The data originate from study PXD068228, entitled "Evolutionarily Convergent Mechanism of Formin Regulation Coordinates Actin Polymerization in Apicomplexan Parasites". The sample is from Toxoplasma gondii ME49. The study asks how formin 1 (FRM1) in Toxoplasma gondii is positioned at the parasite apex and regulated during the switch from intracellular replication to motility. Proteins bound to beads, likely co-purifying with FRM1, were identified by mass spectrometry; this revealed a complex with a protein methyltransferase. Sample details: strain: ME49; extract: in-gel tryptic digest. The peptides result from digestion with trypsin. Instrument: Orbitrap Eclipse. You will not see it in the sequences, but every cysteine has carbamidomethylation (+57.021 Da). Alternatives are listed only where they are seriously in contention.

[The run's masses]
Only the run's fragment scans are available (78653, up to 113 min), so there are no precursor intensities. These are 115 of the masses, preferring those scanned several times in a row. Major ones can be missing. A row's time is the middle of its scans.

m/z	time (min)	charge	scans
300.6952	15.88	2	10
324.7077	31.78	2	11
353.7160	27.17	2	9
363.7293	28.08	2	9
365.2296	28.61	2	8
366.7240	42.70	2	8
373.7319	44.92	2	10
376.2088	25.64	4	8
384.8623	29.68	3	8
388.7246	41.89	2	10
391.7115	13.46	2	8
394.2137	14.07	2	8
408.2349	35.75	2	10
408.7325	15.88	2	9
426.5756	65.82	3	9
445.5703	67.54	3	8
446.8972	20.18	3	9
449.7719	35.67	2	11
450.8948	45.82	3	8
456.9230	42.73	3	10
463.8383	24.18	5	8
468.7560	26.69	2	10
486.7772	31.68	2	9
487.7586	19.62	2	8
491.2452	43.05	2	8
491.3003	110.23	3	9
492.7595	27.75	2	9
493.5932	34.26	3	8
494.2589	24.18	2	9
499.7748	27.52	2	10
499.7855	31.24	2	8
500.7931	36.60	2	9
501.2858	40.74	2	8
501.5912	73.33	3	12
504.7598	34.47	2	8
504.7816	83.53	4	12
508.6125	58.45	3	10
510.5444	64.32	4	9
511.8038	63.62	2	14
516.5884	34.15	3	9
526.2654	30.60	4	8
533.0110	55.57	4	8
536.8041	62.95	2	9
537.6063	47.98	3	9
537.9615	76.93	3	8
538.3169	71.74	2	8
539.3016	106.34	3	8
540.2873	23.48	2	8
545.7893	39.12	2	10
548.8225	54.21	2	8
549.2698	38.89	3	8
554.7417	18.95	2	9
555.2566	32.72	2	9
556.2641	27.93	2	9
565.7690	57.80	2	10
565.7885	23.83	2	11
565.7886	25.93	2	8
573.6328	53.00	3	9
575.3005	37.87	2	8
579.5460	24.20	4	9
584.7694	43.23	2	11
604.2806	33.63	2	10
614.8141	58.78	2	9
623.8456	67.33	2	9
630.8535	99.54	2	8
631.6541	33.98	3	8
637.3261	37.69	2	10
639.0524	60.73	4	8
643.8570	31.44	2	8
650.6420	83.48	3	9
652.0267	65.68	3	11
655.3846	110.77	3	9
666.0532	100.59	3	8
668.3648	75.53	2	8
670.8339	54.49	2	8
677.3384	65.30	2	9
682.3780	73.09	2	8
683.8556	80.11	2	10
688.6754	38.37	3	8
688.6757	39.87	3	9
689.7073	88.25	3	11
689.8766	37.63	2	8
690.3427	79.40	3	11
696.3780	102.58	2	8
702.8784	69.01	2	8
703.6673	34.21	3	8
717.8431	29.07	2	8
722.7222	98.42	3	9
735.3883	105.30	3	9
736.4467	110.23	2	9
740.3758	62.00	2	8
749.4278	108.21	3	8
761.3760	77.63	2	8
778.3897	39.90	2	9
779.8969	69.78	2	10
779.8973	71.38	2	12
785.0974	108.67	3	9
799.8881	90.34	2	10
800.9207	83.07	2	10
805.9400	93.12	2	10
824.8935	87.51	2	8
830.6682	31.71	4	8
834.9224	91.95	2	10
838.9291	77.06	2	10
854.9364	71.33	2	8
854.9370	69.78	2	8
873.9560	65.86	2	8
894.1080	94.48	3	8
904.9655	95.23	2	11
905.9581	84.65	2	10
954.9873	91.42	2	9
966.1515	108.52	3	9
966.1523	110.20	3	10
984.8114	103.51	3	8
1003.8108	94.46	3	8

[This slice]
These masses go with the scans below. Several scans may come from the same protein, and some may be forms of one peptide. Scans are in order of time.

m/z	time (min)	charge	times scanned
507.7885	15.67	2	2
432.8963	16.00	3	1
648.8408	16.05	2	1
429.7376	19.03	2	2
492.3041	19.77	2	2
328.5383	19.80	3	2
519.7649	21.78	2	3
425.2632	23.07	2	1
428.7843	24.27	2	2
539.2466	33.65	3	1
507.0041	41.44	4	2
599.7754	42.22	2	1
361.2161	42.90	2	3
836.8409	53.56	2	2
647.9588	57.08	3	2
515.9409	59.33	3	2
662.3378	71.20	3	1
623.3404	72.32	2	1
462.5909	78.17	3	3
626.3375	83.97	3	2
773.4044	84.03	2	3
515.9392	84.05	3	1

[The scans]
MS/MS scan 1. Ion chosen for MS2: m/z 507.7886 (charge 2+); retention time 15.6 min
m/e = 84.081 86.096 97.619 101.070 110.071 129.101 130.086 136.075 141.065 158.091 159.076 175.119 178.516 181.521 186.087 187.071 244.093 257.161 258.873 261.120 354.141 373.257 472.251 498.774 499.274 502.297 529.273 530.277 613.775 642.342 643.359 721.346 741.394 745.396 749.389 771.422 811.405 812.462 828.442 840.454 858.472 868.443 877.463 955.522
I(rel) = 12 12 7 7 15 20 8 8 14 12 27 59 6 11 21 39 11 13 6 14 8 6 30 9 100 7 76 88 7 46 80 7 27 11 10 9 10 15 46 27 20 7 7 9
Ions assigned: 86.10 [imm(L/I)]; 158.09 [y1-NH3+]; 175.12 [y1+]; 257.16 [y2-NH3+]; 373.26 [y3+]; 498.77 [prec-H2O++]; 499.27 [prec-NH3++]; 502.30 [y4+]; 741.39 [b6+]; 745.40 [y6+]; 812.46 [a7+]; 840.45 [b7+]; 858.47 [y7+]
Rank 1: RLNEEVVR
ID confidence: 99%
Source protein: Glutamate/leucine/phenylalanine/valine dehydrogenase family protein (TGME49_249390, S8EVN8)

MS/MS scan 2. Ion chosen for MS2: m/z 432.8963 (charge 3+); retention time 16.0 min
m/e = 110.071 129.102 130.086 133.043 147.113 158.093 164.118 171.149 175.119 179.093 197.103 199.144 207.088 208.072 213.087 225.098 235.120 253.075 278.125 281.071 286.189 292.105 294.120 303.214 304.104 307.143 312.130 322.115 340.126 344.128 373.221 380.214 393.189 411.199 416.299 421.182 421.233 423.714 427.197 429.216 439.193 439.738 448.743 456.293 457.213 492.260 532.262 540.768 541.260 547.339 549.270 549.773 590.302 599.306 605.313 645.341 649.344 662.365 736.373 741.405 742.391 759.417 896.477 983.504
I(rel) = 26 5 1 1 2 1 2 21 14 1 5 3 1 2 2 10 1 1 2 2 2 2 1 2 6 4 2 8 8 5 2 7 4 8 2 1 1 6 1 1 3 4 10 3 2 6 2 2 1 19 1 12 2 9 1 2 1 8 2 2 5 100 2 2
Ions assigned: 110.07 [imm(H)]; 158.09 [y1-NH3+]; 171.15 [a2+]; 175.12 [y1+]; 197.10 [internal SH-CO]; 199.14 [b2+]; 207.09 [internal SH-H2O]; 213.09 [internal PD]; 225.10 [internal SH]; 235.12 [internal HP]; 286.19 [y2-NH3+]; 303.21 [y2+]; 322.12 [internal DSH-H2O]; 340.13 [internal DSH]; 344.13 [internal PDM]; 380.21 [y6++]; 416.30 [y3+]; 439.19 [internal VDSH]; 439.74 [y7-H2O++]; 448.74 [y7++]; 457.21 [internal PDMI]; 492.26 [y8++]; 540.77 [y9-H2O++]; 541.26 [y9-NH3++]; 547.34 [y4+]; 549.77 [y9++]; 590.30 [y10-H2O++]; 599.31 [y10++]; 645.34 [y5-NH3+]; 662.37 [y5+]; 741.41 [y6-H2O+]; 742.39 [y6-NH3+]; 759.42 [y6+]; 896.48 [y7+]; 983.50 [y8+]
Rank 1: VVDSHPDMIKR
ID confidence: 99%
Source protein: Glutamate/leucine/phenylalanine/valine dehydrogenase family protein (TGME49_249390, S8EVN8)

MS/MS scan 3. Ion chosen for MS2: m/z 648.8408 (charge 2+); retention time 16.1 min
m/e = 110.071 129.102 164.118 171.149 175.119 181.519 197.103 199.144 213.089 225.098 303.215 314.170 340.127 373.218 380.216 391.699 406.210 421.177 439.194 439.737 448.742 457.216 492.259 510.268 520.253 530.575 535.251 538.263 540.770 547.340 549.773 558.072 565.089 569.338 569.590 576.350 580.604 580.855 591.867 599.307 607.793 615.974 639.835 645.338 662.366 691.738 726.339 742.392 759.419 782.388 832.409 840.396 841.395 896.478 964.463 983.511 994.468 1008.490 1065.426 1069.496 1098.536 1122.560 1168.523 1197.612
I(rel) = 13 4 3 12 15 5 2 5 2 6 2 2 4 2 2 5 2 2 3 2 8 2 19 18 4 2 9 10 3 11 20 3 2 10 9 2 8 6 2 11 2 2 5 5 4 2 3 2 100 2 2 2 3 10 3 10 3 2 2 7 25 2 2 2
The same neutral mass as scan 2, in a different charge state and at about the same time. Shared peaks include scan 2's y6+, y6++, y7+, y7++, y8+, y8++, y9++ and y10++.
Ions assigned: 110.07 [imm(H)]; 171.15 [a2+]; 175.12 [y1+]; 197.10 [internal SH-CO]; 199.14 [b2+]; 213.09 [internal PD]; 225.10 [internal SH]; 303.22 [y2+]; 314.17 [b3+]; 340.13 [internal DSH]; 380.22 [y6++]; 439.19 [internal VDSH]; 439.74 [y7-H2O++]; 448.74 [y7++]; 457.22 [internal PDMI]; 492.26 [y8++]; 510.27 [a5+]; 520.25 [b5-H2O+]; 538.26 [b5+]; 540.77 [y9-H2O++]; 547.34 [y4+]; 549.77 [y9++]; 599.31 [y10++]; 639.84 [prec-H2O++]; 645.34 [y5-NH3+]; 662.37 [y5+]; 742.39 [y6-NH3+]; 759.42 [y6+]; 896.48 [y7+]; 983.51 [y8+]; 994.47 [b9+]; 1098.54 [y9+]; 1122.56 [b10+]; 1197.61 [y10+]
Rank 1: VVDSHPDMIKR
ID confidence: 99%
Source protein: Glutamate/leucine/phenylalanine/valine dehydrogenase family protein (TGME49_249390, S8EVN8)

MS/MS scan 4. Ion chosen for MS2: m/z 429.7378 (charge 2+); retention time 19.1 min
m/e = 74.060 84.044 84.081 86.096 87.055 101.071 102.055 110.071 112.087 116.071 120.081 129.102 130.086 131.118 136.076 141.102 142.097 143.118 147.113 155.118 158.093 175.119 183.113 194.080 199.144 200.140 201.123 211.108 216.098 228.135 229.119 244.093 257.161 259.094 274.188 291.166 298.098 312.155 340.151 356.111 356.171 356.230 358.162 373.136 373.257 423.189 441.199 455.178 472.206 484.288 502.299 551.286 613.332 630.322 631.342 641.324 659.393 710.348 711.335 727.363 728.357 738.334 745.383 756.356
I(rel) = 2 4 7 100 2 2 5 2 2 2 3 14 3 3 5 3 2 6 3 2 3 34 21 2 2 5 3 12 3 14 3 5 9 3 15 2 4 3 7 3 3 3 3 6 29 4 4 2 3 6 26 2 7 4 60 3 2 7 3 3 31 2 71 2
Relative to scan 1, this peptide measures about 156.10 Da lighter. Shared peaks include scan 1's y1+, y3+, y4+ and y6+.
Ions assigned: 84.04 [imm(E-H2O)]; 86.10 [imm(L/I)]; 87.06 [imm(N)]; 102.06 [imm(E)]; 112.09 [imm(R-NH3)]; 158.09 [y1-NH3+]; 175.12 [y1+]; 199.14 [internal VV]; 200.14 [a2+]; 201.12 [internal EV-CO]; 211.11 [b2-NH3+]; 216.10 [internal NE-CO]; 228.14 [b2+]; 229.12 [internal EV]; 244.09 [internal NE]; 257.16 [y2-NH3+]; 259.09 [internal EE]; 274.19 [y2+]; 340.15 [b3-NH3+]; 356.23 [y3-NH3+]; 358.16 [internal EEV]; 373.14 [internal NEE]; 373.26 [y3+]; 472.21 [internal NEEV]; 484.29 [y4-H2O+]; 502.30 [y4+]; 613.33 [y5-H2O+]; 631.34 [y5+]; 728.36 [y6-NH3+]; 745.38 [y6+]
Rank 1: LNEEVVR
ID confidence: 99%
Source protein: Glutamate/leucine/phenylalanine/valine dehydrogenase family protein (TGME49_249390, S8EVN8)

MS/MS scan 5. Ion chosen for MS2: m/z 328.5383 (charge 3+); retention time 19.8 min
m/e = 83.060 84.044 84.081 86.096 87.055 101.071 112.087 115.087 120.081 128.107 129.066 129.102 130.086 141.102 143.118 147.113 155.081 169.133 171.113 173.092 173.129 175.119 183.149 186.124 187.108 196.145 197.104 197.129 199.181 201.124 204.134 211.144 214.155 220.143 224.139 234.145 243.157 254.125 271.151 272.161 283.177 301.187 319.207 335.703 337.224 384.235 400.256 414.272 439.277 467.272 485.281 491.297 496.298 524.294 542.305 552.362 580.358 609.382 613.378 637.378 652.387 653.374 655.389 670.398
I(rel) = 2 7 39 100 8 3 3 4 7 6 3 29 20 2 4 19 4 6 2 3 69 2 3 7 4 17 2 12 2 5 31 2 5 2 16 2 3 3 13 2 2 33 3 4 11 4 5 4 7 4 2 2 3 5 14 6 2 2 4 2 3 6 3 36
Ions assigned: 84.08 [imm(K-NH3)]; 86.10 [imm(L/I)]; 112.09 [imm(R-NH3)]; 129.10 [y1-H2O+]; 130.09 [y1-NH3+]; 143.12 [internal LG-CO]; 147.11 [y1+]; 169.13 [internal PV-CO]; 171.11 [internal LG]; 173.13 [a2+]; 186.12 [y2-H2O+]; 187.11 [y2-NH3+]; 197.13 [internal PV]; 201.12 [b2+]; 204.13 [y2+]; 224.14 [y7+++]; 271.15 [internal GGR]; 335.70 [y7++]; 384.24 [internal LGGR]; 400.26 [y4+]; 613.38 [y6+]; 653.37 [y7-NH3+]; 670.40 [y7+]
Rank 1: SLLGGRPVGK
ID confidence: 99%
Source protein: Glutamate/leucine/phenylalanine/valine dehydrogenase family protein (TGME49_249390, S8EVN8)

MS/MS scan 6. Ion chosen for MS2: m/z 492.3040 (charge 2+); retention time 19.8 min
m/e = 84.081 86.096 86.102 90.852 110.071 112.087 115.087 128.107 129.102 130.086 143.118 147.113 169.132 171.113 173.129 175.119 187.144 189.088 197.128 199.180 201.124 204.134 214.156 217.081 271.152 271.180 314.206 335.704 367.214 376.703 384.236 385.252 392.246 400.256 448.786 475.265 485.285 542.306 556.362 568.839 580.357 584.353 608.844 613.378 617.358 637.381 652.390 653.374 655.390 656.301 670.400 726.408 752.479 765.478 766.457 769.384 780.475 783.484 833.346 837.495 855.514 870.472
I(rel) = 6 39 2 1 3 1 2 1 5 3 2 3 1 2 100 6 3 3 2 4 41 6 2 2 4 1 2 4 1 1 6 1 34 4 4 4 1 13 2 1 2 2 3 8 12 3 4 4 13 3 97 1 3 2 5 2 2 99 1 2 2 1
The same neutral mass as scan 5, in a different charge state and at about the same time. Shared peaks include that scan's b2+, y1+, y2+, y4+, y6+, y7+ and y7++.
Ions assigned: 84.08 [imm(K-NH3)]; 86.10 [imm(L/I)]; 112.09 [imm(R-NH3)]; 129.10 [y1-H2O+]; 130.09 [y1-NH3+]; 143.12 [internal LG-CO]; 147.11 [y1+]; 169.13 [internal PV-CO]; 171.11 [internal LG]; 173.13 [a2+]; 197.13 [internal PV]; 201.12 [b2+]; 204.13 [y2+]; 271.15 [internal GGR]; 314.21 [b3+]; 335.70 [y7++]; 384.24 [internal LGGR]; 392.25 [y8++]; 400.26 [y4+]; 448.79 [y9++]; 556.36 [y5+]; 584.35 [b6+]; 613.38 [y6+]; 653.37 [y7-NH3+]; 670.40 [y7+]; 752.48 [a8+]; 766.46 [y8-NH3+]; 780.48 [b8+]; 783.48 [y8+]; 837.50 [b9+]
Rank 1: SLLGGRPVGK
ID confidence: 99%
Source protein: Glutamate/leucine/phenylalanine/valine dehydrogenase family protein (TGME49_249390, S8EVN8)

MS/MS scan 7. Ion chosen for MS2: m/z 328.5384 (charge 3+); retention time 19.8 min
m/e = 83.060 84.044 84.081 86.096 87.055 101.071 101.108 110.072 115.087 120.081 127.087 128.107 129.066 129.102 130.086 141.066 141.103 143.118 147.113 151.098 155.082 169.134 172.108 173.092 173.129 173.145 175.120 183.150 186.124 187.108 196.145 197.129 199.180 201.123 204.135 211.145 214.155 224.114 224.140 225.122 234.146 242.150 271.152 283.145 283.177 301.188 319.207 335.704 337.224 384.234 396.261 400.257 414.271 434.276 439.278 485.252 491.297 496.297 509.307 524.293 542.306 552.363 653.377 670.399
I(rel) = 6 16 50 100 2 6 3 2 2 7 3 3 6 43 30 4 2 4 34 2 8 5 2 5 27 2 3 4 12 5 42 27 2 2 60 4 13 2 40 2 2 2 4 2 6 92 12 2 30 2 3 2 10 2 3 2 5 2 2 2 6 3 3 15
The same neutral mass as scan 6, at another charge and at about the same time. The peaks in common include that scan's b2+, y1+, y2+, y4+, y7+ and y7++.
Ions assigned: 84.08 [imm(K-NH3)]; 86.10 [imm(L/I)]; 101.11 [imm(K)]; 129.10 [y1-H2O+]; 130.09 [y1-NH3+]; 147.11 [y1+]; 173.13 [a2+]; 186.12 [y2-H2O+]; 187.11 [y2-NH3+]; 201.12 [b2+]; 204.14 [y2+]; 224.14 [y7+++]; 271.15 [internal GGR]; 335.70 [y7++]; 384.23 [internal LGGR]; 400.26 [y4+]; 653.38 [y7-NH3+]; 670.40 [y7+]
Rank 1: SLLGGRPVGK
ID confidence: 98%
Source protein: Glutamate/leucine/phenylalanine/valine dehydrogenase family protein (TGME49_249390, S8EVN8)

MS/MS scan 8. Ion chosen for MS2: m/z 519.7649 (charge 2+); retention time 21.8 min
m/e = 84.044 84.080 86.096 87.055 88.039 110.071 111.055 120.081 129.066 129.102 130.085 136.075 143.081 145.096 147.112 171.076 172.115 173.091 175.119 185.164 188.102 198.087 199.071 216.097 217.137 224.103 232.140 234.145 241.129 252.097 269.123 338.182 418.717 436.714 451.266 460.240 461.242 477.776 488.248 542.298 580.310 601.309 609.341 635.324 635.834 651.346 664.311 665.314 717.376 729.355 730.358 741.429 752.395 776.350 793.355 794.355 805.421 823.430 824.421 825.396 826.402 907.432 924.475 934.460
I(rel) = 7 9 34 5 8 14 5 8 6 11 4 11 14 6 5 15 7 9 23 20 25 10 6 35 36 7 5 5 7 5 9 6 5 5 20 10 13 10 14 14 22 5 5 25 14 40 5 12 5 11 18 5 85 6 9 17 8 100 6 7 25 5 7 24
Ions assigned: 84.04 [imm(E-H2O)]; 86.10 [imm(L/I)]; 87.06 [a1+]; 136.08 [imm(Y)]; 145.10 [internal TA-CO]; 173.09 [internal TA]; 175.12 [y1+]; 188.10 [a2+]; 198.09 [b2-H2O+]; 199.07 [b2-NH3+]; 216.10 [b2+]; 269.12 [b3-H2O+]; 338.18 [y2+]; 451.27 [y3+]; 580.31 [y4+]; 651.35 [y5+]; 752.40 [y6+]; 805.42 [y7-H2O+]; 823.43 [y7+]; 924.48 [y8+]
Rank 1: NTATAEIYR
ID confidence: 99%
Source protein: Glutamate/leucine/phenylalanine/valine dehydrogenase family protein (TGME49_249390, S8EVN8)

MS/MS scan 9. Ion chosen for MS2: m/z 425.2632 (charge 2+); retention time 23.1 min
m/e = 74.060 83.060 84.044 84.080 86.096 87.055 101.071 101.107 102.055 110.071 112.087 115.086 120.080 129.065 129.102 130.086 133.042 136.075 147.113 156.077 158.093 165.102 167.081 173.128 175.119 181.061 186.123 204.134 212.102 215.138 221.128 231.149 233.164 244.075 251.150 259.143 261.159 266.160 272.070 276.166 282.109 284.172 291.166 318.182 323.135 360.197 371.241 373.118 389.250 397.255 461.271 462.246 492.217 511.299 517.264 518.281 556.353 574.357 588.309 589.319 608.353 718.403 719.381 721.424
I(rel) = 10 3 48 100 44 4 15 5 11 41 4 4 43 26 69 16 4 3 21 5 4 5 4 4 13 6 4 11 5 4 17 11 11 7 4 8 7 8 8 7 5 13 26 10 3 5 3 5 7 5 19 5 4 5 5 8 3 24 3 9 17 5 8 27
Ions assigned: 84.08 [imm(K-NH3)]; 86.10 [imm(L/I)]; 101.11 [a1+]; 120.08 [imm(F)]; 129.10 [y1-H2O+]; 130.09 [y1-NH3+]; 147.11 [y1+]; 186.12 [y2-H2O+]; 204.13 [y2+]; 259.14 [b2-NH3+]; 291.17 [y3+]; 318.18 [internal FLG]; 371.24 [b3-H2O+]; 461.27 [y5+]; 574.36 [y6+]; 721.42 [y7+]
Rank 1: KFLGLSGK
ID confidence: 99%
Source protein: Glutamate/leucine/phenylalanine/valine dehydrogenase family protein (TGME49_249390, S8EVN8)

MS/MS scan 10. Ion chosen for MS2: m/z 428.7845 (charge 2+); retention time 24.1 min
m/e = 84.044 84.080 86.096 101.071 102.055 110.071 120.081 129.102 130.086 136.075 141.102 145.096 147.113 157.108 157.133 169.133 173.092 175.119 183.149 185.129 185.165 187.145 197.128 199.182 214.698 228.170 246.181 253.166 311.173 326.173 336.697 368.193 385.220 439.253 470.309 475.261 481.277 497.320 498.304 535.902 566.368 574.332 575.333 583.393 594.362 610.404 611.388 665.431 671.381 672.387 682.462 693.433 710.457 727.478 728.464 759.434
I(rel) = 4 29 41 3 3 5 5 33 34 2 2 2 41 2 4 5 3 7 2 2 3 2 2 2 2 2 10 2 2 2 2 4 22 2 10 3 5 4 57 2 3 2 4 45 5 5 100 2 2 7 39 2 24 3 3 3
Ions assigned: 84.04 [imm(E-H2O)]; 84.08 [imm(K-NH3)]; 86.10 [imm(L/I)]; 102.06 [imm(E)]; 129.10 [y1-H2O+]; 130.09 [y1-NH3+]; 147.11 [y1+]; 228.17 [y2-H2O+]; 246.18 [y2+]; 368.19 [b3-NH3+]; 385.22 [b3+]; 470.31 [a4+]; 481.28 [b4-NH3+]; 498.30 [b4+]; 583.39 [a5+]; 594.36 [b5-NH3+]; 611.39 [b5+]; 682.46 [a6+]; 693.43 [b6-NH3+]; 710.46 [b6+]
Rank 1: RVELLVK
ID confidence: 95%
Source protein: Glutamate/leucine/phenylalanine/valine dehydrogenase family protein (TGME49_249390, S8EVN8)

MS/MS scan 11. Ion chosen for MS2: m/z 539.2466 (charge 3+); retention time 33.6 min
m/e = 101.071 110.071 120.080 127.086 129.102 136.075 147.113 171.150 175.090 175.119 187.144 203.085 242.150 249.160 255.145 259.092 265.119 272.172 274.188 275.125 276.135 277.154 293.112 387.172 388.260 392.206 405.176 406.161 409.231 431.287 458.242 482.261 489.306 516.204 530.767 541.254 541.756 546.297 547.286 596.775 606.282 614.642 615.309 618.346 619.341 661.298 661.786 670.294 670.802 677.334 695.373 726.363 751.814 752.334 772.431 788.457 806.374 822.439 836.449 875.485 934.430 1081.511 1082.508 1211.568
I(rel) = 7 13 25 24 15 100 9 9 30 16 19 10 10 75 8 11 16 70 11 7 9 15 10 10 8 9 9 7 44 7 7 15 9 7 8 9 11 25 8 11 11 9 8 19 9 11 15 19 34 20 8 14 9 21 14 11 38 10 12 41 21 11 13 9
Ions assigned: 101.07 [imm(Q)]; 110.07 [imm(H)]; 120.08 [imm(F)]; 136.08 [imm(Y)]; 175.12 [y1+]; 249.16 [a2+]; 255.15 [y2-NH3+]; 259.09 [internal EE]; 265.12 [internal YE-CO]; 272.17 [y2+]; 275.13 [internal HH]; 276.14 [internal FQ]; 277.15 [b2+]; 293.11 [internal YE]; 392.21 [y3-NH3+]; 405.18 [internal EFQ]; 406.16 [internal EEF]; 409.23 [y3+]; 541.25 [y8++]; 541.76 [y8++ 13C]; 546.30 [y4+]; 596.78 [y9-H2O++]; 661.30 [y10-H2O++]; 661.79 [y10-NH3++]; 670.29 [y10++]; 677.33 [y5+]; 806.37 [y6+]; 934.43 [y7+]; 1081.51 [y8+]; 1082.51 [y8+ 13C]
Rank 1: LYEEFQEMHHPR
ID confidence: 90%
Source protein: Glutamate/leucine/phenylalanine/valine dehydrogenase family protein (TGME49_249390, S8EVN8)

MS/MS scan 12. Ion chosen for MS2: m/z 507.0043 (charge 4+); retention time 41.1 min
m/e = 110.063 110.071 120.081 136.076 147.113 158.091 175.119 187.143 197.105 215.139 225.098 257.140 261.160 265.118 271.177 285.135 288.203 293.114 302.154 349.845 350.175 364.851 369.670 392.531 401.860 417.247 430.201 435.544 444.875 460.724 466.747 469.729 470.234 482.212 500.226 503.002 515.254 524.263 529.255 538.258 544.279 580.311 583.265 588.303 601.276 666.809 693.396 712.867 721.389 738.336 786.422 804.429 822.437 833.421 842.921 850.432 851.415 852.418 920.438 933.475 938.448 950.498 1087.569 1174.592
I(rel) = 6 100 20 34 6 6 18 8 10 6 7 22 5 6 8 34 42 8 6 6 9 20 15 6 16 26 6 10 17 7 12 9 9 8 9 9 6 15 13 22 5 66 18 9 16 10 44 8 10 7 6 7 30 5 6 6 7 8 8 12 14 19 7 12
Ions assigned: 110.07 [imm(H)]; 120.08 [imm(F)]; 136.08 [imm(Y)]; 158.09 [y1-NH3+]; 175.12 [y1+]; 197.11 [internal SH-CO]; 225.10 [internal SH]; 257.14 [a2+]; 265.12 [internal YE-CO]; 271.18 [y2-NH3+]; 285.14 [b2+]; 288.20 [y2+]; 293.11 [internal YE]; 369.67 [b7++]; 401.86 [b11+++]; 417.25 [y3+]; 444.88 [b12+++]; 460.72 [b9-H2O++]; 466.75 [y7-H2O++]; 469.73 [b9++]; 470.23 [b9++ 13C]; 482.21 [b5-H2O+]; 500.23 [b5+]; 529.26 [b10-H2O++]; 538.26 [b10++]; 544.28 [y8++]; 580.31 [y4+]; 583.27 [b6-H2O+]; 601.28 [b6+]; 666.81 [b12++]; 693.40 [y5+]; 712.87 [y11++]; 738.34 [b7+]; 804.43 [y6-H2O+]; 822.44 [y6+]; 851.42 [b8+]; 920.44 [b9-H2O+]; 933.48 [y7-NH3+]; 938.45 [b9+]; 950.50 [y7+]; 1174.59 [y9+]
Rank 1: HFGSATHLSHQELYELR
ID confidence: 99%
Source protein: Glutamate/leucine/phenylalanine/valine dehydrogenase family protein (TGME49_249390, S8EVN8)

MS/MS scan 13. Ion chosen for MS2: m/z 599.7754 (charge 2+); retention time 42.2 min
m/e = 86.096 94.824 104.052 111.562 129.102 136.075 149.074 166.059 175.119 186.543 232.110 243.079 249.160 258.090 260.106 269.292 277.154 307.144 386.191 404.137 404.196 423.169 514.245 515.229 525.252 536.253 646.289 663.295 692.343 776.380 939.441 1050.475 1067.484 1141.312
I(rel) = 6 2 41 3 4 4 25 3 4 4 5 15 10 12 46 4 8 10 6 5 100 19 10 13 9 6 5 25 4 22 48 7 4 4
Ions assigned: 86.10 [imm(L/I)]; 104.05 [imm(M)]; 129.10 [y1-H2O+]; 136.08 [imm(Y)]; 232.11 [a2+]; 243.08 [b2-NH3+]; 249.16 [internal YI-CO]; 258.09 [internal PC]; 260.11 [b2+]; 277.15 [internal YI]; 307.14 [y2+]; 404.20 [y3+]; 423.17 [b3+]; 514.25 [y4-H2O+]; 515.23 [y4-NH3+]; 536.25 [b4+]; 663.30 [y5+]; 776.38 [y6+]; 939.44 [y7+]; 1050.48 [y8-NH3+]
Rank 1: MQYIMQPCK
ID confidence: 99%
Source protein: Glutamate/leucine/phenylalanine/valine dehydrogenase family protein (TGME49_249390, S8EVN8)

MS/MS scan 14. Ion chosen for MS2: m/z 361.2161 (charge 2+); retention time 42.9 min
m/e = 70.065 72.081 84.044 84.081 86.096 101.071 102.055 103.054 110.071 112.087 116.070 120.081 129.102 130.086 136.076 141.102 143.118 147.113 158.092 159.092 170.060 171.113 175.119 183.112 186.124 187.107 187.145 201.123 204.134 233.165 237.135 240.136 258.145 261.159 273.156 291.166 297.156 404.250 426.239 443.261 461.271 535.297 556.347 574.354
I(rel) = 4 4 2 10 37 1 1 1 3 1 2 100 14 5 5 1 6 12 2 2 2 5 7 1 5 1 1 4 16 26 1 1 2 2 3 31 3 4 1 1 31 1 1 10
Compared with scan 9, this peptide measures about 128.09 Da lighter. The peaks in common include that scan's y1+, y2+, y3+, y5+ and y6+.
Ions assigned: 84.08 [imm(K-NH3)]; 86.10 [imm(L/I)]; 120.08 [imm(F)]; 129.10 [y1-H2O+]; 130.09 [y1-NH3+]; 143.12 [internal LG-CO]; 147.11 [y1+]; 171.11 [internal LG]; 183.11 [internal LS-H2O]; 186.12 [y2-H2O+]; 187.11 [y2-NH3+]; 201.12 [internal LS]; 204.13 [y2+]; 233.17 [a2+]; 240.14 [internal GLS-H2O]; 258.15 [internal GLS]; 261.16 [b2+]; 273.16 [y3-H2O+]; 291.17 [y3+]; 404.25 [y4+]; 443.26 [y5-H2O+]; 461.27 [y5+]; 556.35 [y6-H2O+]; 574.35 [y6+]
Rank 1: FLGLSGK
ID confidence: 99%
Source protein: Glutamate/leucine/phenylalanine/valine dehydrogenase family protein (TGME49_249390, S8EVN8)

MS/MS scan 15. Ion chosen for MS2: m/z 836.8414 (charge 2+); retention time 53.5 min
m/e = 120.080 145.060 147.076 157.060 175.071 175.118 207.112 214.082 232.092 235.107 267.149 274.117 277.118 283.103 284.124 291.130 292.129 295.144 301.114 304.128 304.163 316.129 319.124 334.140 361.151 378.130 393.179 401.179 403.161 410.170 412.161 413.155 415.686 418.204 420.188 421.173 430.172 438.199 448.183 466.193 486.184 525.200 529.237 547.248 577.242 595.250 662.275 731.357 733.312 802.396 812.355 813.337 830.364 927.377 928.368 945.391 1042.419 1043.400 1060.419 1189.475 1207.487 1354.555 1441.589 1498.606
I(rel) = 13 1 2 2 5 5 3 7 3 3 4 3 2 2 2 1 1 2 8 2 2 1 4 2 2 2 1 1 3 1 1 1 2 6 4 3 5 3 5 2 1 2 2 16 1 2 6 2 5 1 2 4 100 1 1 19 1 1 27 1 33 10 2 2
Ions assigned: 120.08 [imm(F)]; 145.06 [internal SG]; 147.08 [a2+]; 157.06 [b2-H2O+]; 175.07 [b2+]; 175.12 [y1+]; 207.11 [internal SF-CO]; 214.08 [b3-H2O+]; 232.09 [b3+]; 235.11 [internal SF]; 267.15 [internal FF-CO]; 274.12 [internal GSF-H2O]; 284.12 [internal DPA]; 291.13 [a4+]; 292.13 [internal GSF]; 295.14 [internal FF]; 301.11 [b4-H2O+]; 304.16 [y2+]; 319.12 [b4+]; 378.13 [internal FDD]; 401.18 [y3-NH3+]; 410.17 [internal FFD]; 415.69 [y7++]; 418.20 [y3+]; 438.20 [a5+]; 448.18 [b5-H2O+]; 466.19 [b5+]; 525.20 [internal FFDD]; 529.24 [y4-H2O+]; 547.25 [y4+]; 595.25 [b6-H2O+]; 662.28 [y5+]; 733.31 [y6+]; 812.36 [y7-H2O+]; 813.34 [y7-NH3+]; 830.36 [y7+]; 927.38 [y8-H2O+]; 928.37 [y8-NH3+]; 945.39 [y8+]; 1043.40 [y9-NH3+]; 1060.42 [y9+]; 1189.48 [y10-H2O+]; 1207.49 [y10+]; 1354.56 [y11+]; 1441.59 [y12+]; 1498.61 [y13+]
Rank 1: SSGSFFDDPADENER
ID confidence: 99%
Source protein: Glutamate/leucine/phenylalanine/valine dehydrogenase family protein (TGME49_249390, S8EVN8)

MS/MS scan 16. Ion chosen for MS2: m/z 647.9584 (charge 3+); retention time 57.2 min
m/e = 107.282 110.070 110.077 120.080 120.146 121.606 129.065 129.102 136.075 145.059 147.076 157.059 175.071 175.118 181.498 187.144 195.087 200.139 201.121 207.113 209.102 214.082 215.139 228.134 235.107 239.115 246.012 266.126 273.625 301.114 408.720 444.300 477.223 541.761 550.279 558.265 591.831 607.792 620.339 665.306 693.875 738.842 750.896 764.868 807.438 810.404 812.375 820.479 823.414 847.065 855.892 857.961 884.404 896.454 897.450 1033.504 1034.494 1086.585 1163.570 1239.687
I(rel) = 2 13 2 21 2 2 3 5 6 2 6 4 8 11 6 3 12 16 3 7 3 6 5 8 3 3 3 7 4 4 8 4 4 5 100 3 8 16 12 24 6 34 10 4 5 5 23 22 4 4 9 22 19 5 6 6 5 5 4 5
Against scan 15, this peptide measures about 269.19 Da heavier. The peaks in common include scan 15's b2+ and y1+. Moved by the same mass, divided by the ion's charge: that scan's y7++ to 550.28 (y9++ here).
Ions assigned: 120.08 [imm(F)]; 145.06 [internal SG]; 147.08 [a2+]; 157.06 [b2-H2O+]; 175.07 [b2+]; 175.12 [y1+]; 207.11 [internal SF-CO]; 214.08 [b3-H2O+]; 235.11 [internal SF]; 301.11 [b4-H2O+]; 408.72 [y6++]; 444.30 [y3+]; 541.76 [y9-NH3++]; 550.28 [y9++]; 607.79 [y10++]; 665.31 [y11++]; 738.84 [y12++]; 812.38 [y13++]; 855.89 [y14++]; 884.40 [y15++]
Rank 1: SSGSFFDDPADENERLR
ID confidence: 99%
Source protein: Glutamate/leucine/phenylalanine/valine dehydrogenase family protein (TGME49_249390, S8EVN8)

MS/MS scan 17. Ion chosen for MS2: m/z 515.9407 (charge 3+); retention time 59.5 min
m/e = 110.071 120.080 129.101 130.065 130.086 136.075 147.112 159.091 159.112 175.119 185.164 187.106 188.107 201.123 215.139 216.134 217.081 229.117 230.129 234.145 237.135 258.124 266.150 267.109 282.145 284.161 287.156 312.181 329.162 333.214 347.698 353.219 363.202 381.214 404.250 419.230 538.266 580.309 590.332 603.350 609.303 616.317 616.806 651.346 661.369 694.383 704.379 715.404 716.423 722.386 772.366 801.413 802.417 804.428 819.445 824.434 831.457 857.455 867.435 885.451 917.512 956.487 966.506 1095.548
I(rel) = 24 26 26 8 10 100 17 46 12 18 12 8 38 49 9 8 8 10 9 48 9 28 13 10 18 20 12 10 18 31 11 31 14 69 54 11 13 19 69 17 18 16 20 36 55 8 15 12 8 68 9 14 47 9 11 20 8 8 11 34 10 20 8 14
Ions assigned: 110.07 [imm(H)]; 129.10 [y1-H2O+]; 130.09 [y1-NH3+]; 136.08 [imm(Y)]; 147.11 [y1+]; 159.09 [imm(W)]; 159.11 [internal VS-CO]; 187.11 [internal VS]; 201.12 [internal TV]; 215.14 [b2+]; 216.13 [y2-H2O+]; 230.13 [internal AW-CO]; 234.15 [y2+]; 237.14 [internal VH]; 258.12 [internal AW]; 267.11 [internal HE]; 287.16 [y5-NH3++]; 329.16 [internal AWA]; 333.21 [y3+]; 404.25 [y4+]; 580.31 [b5+]; 590.33 [y5+]; 616.81 [y11++]; 651.35 [b6+]; 661.37 [y6+]; 704.38 [b7-H2O+]; 722.39 [b7+]; 824.43 [y7+]; 857.46 [a8+]; 867.44 [b8-H2O+]; 885.45 [b8+]; 956.49 [b9+]; 966.51 [y9+]; 1095.55 [y10+]
Rank 1: LTVHEAAYAWAVSK
ID confidence: 99%
Source protein: Glutamate/leucine/phenylalanine/valine dehydrogenase family protein (TGME49_249390, S8EVN8)

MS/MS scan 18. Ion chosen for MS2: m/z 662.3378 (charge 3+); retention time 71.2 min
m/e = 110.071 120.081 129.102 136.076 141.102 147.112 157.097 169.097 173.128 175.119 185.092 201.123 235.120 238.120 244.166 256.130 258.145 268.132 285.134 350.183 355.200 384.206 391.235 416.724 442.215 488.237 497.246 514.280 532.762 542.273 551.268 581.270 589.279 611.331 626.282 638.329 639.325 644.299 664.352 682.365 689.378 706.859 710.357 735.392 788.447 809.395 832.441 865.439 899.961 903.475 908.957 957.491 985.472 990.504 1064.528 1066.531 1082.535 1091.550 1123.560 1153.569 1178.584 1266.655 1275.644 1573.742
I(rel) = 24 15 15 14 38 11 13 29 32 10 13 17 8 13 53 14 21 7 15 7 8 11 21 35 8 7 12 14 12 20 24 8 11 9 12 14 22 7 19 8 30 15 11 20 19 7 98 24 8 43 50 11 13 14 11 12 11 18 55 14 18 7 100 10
Ions assigned: 110.07 [imm(H)]; 120.08 [imm(F)]; 129.10 [y1-H2O+]; 141.10 [a2+]; 147.11 [y1+]; 157.10 [internal PS-CO]; 169.10 [b2+]; 185.09 [internal PS]; 235.12 [internal HP]; 238.12 [b3-H2O+]; 244.17 [y2+]; 256.13 [b3+]; 285.13 [internal FH]; 355.20 [internal PSAV]; 384.21 [internal VFH]; 391.24 [y3+]; 416.72 [y7++]; 442.22 [internal PAIC]; 532.76 [b11-H2O++]; 551.27 [y4+]; 589.28 [internal PAICF]; 638.33 [y12++]; 639.33 [internal PSAVFH]; 664.35 [y5+]; 682.37 [a7+]; 706.86 [y13++]; 710.36 [b7+]; 735.39 [y6+]; 832.44 [y7+]; 865.44 [y16++]; 899.96 [y17-H2O++]; 903.48 [y8+]; 908.96 [y17++]; 957.49 [y18++]; 990.50 [y9+]; 1064.53 [b11-H2O+]; 1082.54 [b11+]; 1091.55 [y10+]; 1153.57 [b12+]; 1178.58 [y11+]; 1275.64 [y12+]
Rank 1: APSAVFHPSTSAPAICFPK
ID confidence: 99%
Source protein: Glutamate/leucine/phenylalanine/valine dehydrogenase family protein (TGME49_249390, S8EVN8)
Probably co-isolated: SLGYDVCILQR (2+, m/z 662.34): 175.12 [y1+]; 201.12 [b2+]; 258.15 [b3+]; 689.38 [y5+]; 788.45 [y6+]; 1066.53 [y8+]; 1123.56 [y9+]

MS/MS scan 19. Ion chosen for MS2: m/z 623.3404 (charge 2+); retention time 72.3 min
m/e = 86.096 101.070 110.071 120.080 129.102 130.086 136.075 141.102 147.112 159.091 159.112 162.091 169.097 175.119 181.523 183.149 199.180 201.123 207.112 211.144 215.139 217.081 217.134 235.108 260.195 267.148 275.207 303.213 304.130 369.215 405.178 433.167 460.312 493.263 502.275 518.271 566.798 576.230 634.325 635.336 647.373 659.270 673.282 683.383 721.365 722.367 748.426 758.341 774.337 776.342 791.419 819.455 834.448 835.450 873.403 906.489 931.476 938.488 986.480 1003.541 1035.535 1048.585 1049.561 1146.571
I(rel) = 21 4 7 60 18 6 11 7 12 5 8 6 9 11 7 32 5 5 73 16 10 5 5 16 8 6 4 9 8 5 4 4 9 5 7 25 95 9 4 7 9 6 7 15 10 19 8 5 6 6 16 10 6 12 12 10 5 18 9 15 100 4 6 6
Ions assigned: 86.10 [imm(L/I)]; 120.08 [imm(F)]; 129.10 [y1-H2O+]; 130.09 [y1-NH3+]; 147.11 [y1+]; 183.15 [a2+]; 201.12 [internal TV]; 207.11 [internal FS-CO]; 211.14 [b2+]; 217.08 [internal SE]; 235.11 [internal FS]; 260.20 [y2+]; 460.31 [y4+]; 518.27 [y9++]; 566.80 [y10++]; 576.23 [internal PFSED]; 673.28 [internal PPFSED]; 791.42 [y7+]; 938.49 [y8+]; 986.48 [b9+]; 1035.54 [y9+]
Rank 1: LPPFSEDTVLK
ID confidence: 99%
Source protein: Glutamate/leucine/phenylalanine/valine dehydrogenase family protein (TGME49_249390, S8EVN8)

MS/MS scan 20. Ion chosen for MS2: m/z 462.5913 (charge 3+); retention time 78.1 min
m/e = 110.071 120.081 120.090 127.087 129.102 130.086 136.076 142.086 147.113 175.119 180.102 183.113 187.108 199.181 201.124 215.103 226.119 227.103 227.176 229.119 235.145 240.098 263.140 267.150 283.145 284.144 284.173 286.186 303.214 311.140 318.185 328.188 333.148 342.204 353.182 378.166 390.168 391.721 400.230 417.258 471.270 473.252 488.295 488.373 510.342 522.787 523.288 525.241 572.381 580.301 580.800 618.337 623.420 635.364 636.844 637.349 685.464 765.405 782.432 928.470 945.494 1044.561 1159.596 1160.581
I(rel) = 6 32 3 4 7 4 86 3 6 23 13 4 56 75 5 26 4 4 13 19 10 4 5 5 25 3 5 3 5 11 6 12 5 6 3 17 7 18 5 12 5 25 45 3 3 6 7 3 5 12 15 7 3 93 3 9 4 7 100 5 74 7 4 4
Ions assigned: 120.08 [imm(F)]; 136.08 [imm(Y)]; 175.12 [y1+]; 187.11 [internal DV-CO]; 199.18 [a2+]; 201.12 [internal LD-CO]; 215.10 [internal DV]; 227.18 [b2+]; 229.12 [internal LD]; 235.15 [internal VY-CO]; 263.14 [internal VY]; 283.15 [internal YF-CO]; 286.19 [y2-NH3+]; 303.21 [y2+]; 311.14 [internal YF]; 318.19 [y5++]; 328.19 [internal LDV]; 342.20 [b3+]; 378.17 [internal DVY]; 391.72 [y6++]; 400.23 [y3-NH3+]; 417.26 [y3+]; 471.27 [y4-NH3+]; 473.25 [y7++]; 488.30 [y4+]; 522.79 [y8++]; 523.29 [y8++ 13C]; 580.30 [y9++]; 580.80 [y9++ 13C]; 618.34 [y5-NH3+]; 635.36 [y5+]; 636.84 [y10++]; 765.41 [y6-NH3+]; 782.43 [y6+]; 928.47 [y7-NH3+]; 945.49 [y7+]; 1044.56 [y8+]; 1159.60 [y9+]
Rank 1: LLDVYFFANKR
ID confidence: 99%
Source protein: Glutamate/leucine/phenylalanine/valine dehydrogenase family protein (TGME49_249390, S8EVN8)

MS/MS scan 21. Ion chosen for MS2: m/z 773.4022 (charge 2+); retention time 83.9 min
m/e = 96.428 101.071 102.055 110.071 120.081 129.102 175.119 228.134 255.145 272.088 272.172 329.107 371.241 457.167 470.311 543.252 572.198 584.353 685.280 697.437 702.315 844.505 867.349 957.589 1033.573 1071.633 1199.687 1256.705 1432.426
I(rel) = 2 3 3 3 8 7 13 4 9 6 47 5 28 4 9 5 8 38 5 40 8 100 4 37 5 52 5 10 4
Ions assigned: 101.07 [imm(Q)]; 120.08 [imm(F)]; 175.12 [y1+]; 228.13 [internal NL]; 255.15 [y2-NH3+]; 272.09 [b3-H2O+]; 272.17 [y2+]; 329.11 [b4-H2O+]; 371.24 [y3+]; 457.17 [b5-H2O+]; 470.31 [y4+]; 572.20 [b6-NH3+]; 584.35 [y5+]; 685.28 [b7-NH3+]; 697.44 [y6+]; 844.51 [y7+]; 957.59 [y8+]; 1071.63 [y9+]; 1199.69 [y10+]; 1256.71 [y11+]
Rank 1: DSSGQNLFINVVPR
ID confidence: 99%
Source protein: Glutamate/leucine/phenylalanine/valine dehydrogenase family protein (TGME49_249390, S8EVN8)

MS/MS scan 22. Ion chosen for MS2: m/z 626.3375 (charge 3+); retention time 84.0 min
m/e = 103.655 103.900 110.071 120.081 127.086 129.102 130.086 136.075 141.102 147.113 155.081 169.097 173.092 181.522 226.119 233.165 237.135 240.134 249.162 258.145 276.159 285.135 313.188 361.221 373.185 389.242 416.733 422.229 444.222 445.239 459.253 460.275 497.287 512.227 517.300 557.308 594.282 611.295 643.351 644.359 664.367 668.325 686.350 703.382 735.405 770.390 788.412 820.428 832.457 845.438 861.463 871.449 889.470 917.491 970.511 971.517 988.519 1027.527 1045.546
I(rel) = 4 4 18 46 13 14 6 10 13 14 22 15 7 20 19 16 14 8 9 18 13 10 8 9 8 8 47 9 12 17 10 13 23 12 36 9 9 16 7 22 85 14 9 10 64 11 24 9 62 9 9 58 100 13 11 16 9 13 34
Ions assigned: 110.07 [imm(H)]; 120.08 [imm(F)]; 127.09 [internal GP-CO]; 129.10 [y1-H2O+]; 130.09 [y1-NH3+]; 141.10 [internal PA-CO]; 147.11 [y1+]; 155.08 [internal GP]; 169.10 [internal PA]; 226.12 [internal GPA]; 233.17 [a2+]; 237.14 [internal VH]; 258.15 [y2-H2O+]; 276.16 [y2+]; 285.14 [internal HF]; 373.19 [internal GPAF]; 389.24 [y3+]; 416.73 [y8++]; 444.22 [internal PAFGA]; 445.24 [b8++]; 460.28 [y4+]; 497.29 [b4+]; 517.30 [y5+]; 557.31 [internal PAFGAI]; 644.36 [b5+]; 664.37 [y6+]; 735.41 [y7+]; 770.39 [b7-H2O+]; 788.41 [b7+]; 832.46 [y8+]; 861.46 [a8+]; 871.45 [b8-H2O+]; 889.47 [b8+]; 970.51 [b9-H2O+]; 971.52 [y10-NH3+]; 988.52 [b9+]; 1027.53 [b10-H2O+]; 1045.55 [b10+]
Rank 1: FIVHFSGTVGPAFGAIEK
ID confidence: 99%
Source protein: Glutamate/leucine/phenylalanine/valine dehydrogenase family protein (TGME49_249390, S8EVN8)

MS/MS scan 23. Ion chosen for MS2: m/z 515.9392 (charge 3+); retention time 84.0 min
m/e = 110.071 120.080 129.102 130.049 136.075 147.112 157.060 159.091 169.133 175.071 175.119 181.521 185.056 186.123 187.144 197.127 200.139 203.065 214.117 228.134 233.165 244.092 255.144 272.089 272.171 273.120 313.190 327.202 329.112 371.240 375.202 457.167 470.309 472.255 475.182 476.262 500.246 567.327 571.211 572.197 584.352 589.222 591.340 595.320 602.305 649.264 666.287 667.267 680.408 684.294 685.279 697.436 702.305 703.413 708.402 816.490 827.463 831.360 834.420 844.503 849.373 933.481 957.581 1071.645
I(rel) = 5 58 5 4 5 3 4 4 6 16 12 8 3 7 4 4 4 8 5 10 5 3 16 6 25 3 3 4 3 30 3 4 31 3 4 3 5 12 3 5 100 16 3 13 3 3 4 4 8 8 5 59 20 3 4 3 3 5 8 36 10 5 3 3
Same neutral mass as scan 21, in a different charge state and at about the same time. Recurring here: that scan's y1+, y2+, y3+, y4+, y5+, y6+, y7+ and y8+.
Ions assigned: 120.08 [imm(F)]; 169.13 [internal VP-CO]; 175.07 [a2+]; 175.12 [y1+]; 185.06 [b2-H2O+]; 186.12 [y3++]; 197.13 [internal VP]; 200.14 [internal NL-CO]; 203.07 [b2+]; 214.12 [internal NV]; 228.13 [internal NL]; 255.14 [y2-NH3+]; 272.09 [b3-H2O+]; 272.17 [y2+]; 273.12 [internal SGQ]; 327.20 [internal INV]; 329.11 [b4-H2O+]; 371.24 [y3+]; 375.20 [internal NLF]; 457.17 [b5-H2O+]; 470.31 [y4+]; 475.18 [b5+]; 567.33 [y5-NH3+]; 571.21 [b6-H2O+]; 572.20 [b6-NH3+]; 584.35 [y5+]; 589.22 [b6+]; 680.41 [y6-NH3+]; 684.29 [b7-H2O+]; 685.28 [b7-NH3+]; 697.44 [y6+]; 702.31 [b7+]; 831.36 [b8-H2O+]; 844.50 [y7+]; 849.37 [b8+]; 957.58 [y8+]
Rank 1: DSSGQNLFINVVPR
ID confidence: 99%
Source protein: Glutamate/leucine/phenylalanine/valine dehydrogenase family protein (TGME49_249390, S8EVN8)

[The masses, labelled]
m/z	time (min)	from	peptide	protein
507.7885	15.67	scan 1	RLNEEVVR	Glutamate/leucine/phenylalanine/valine dehydrogenase family protein (S8EVN8)
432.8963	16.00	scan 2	VVDSHPDMIKR	Glutamate/leucine/phenylalanine/valine dehydrogenase family protein (S8EVN8)
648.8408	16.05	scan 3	VVDSHPDMIKR	Glutamate/leucine/phenylalanine/valine dehydrogenase family protein (S8EVN8)
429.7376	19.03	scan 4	LNEEVVR	Glutamate/leucine/phenylalanine/valine dehydrogenase family protein (S8EVN8)
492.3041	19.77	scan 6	SLLGGRPVGK	Glutamate/leucine/phenylalanine/valine dehydrogenase family protein (S8EVN8)
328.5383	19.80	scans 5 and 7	SLLGGRPVGK	Glutamate/leucine/phenylalanine/valine dehydrogenase family protein (S8EVN8)
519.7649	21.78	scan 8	NTATAEIYR	Glutamate/leucine/phenylalanine/valine dehydrogenase family protein (S8EVN8)
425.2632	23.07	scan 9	KFLGLSGK	Glutamate/leucine/phenylalanine/valine dehydrogenase family protein (S8EVN8)
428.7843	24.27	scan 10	RVELLVK	Glutamate/leucine/phenylalanine/valine dehydrogenase family protein (S8EVN8)
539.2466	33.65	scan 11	LYEEFQEMHHPR	Glutamate/leucine/phenylalanine/valine dehydrogenase family protein (S8EVN8)
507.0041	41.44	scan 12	HFGSATHLSHQELYELR	Glutamate/leucine/phenylalanine/valine dehydrogenase family protein (S8EVN8)
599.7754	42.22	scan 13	MQYIMQPCK	Glutamate/leucine/phenylalanine/valine dehydrogenase family protein (S8EVN8)
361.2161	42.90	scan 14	FLGLSGK	Glutamate/leucine/phenylalanine/valine dehydrogenase family protein (S8EVN8)
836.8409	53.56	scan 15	SSGSFFDDPADENER	Glutamate/leucine/phenylalanine/valine dehydrogenase family protein (S8EVN8)
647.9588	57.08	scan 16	SSGSFFDDPADENERLR	Glutamate/leucine/phenylalanine/valine dehydrogenase family protein (S8EVN8)
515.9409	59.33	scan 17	LTVHEAAYAWAVSK	Glutamate/leucine/phenylalanine/valine dehydrogenase family protein (S8EVN8)
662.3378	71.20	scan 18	APSAVFHPSTSAPAICFPK	Glutamate/leucine/phenylalanine/valine dehydrogenase family protein (S8EVN8)
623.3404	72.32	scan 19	LPPFSEDTVLK	Glutamate/leucine/phenylalanine/valine dehydrogenase family protein (S8EVN8)
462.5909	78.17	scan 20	LLDVYFFANKR	Glutamate/leucine/phenylalanine/valine dehydrogenase family protein (S8EVN8)
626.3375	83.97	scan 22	FIVHFSGTVGPAFGAIEK	Glutamate/leucine/phenylalanine/valine dehydrogenase family protein (S8EVN8)
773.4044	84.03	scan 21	DSSGQNLFINVVPR	Glutamate/leucine/phenylalanine/valine dehydrogenase family protein (S8EVN8)
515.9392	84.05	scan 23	DSSGQNLFINVVPR	Glutamate/leucine/phenylalanine/valine dehydrogenase family protein (S8EVN8)

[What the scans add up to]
- Scans 1, 2, 3, 4, 5, 6, 7, 8, 9, 10, 11, 12, 13, 14, 15, 16, 17, 18, 19, 20, 21, 22 and 23: 19 peptides of Glutamate/leucine/phenylalanine/valine dehydrogenase family protein (TGME49_249390, S8EVN8). These scans cover residues 104-122, 156-165, 297-304, 315-331, 359-400, 472-478, 482-490, 500-531, 535-551 and 556-589 of its 1206 residues.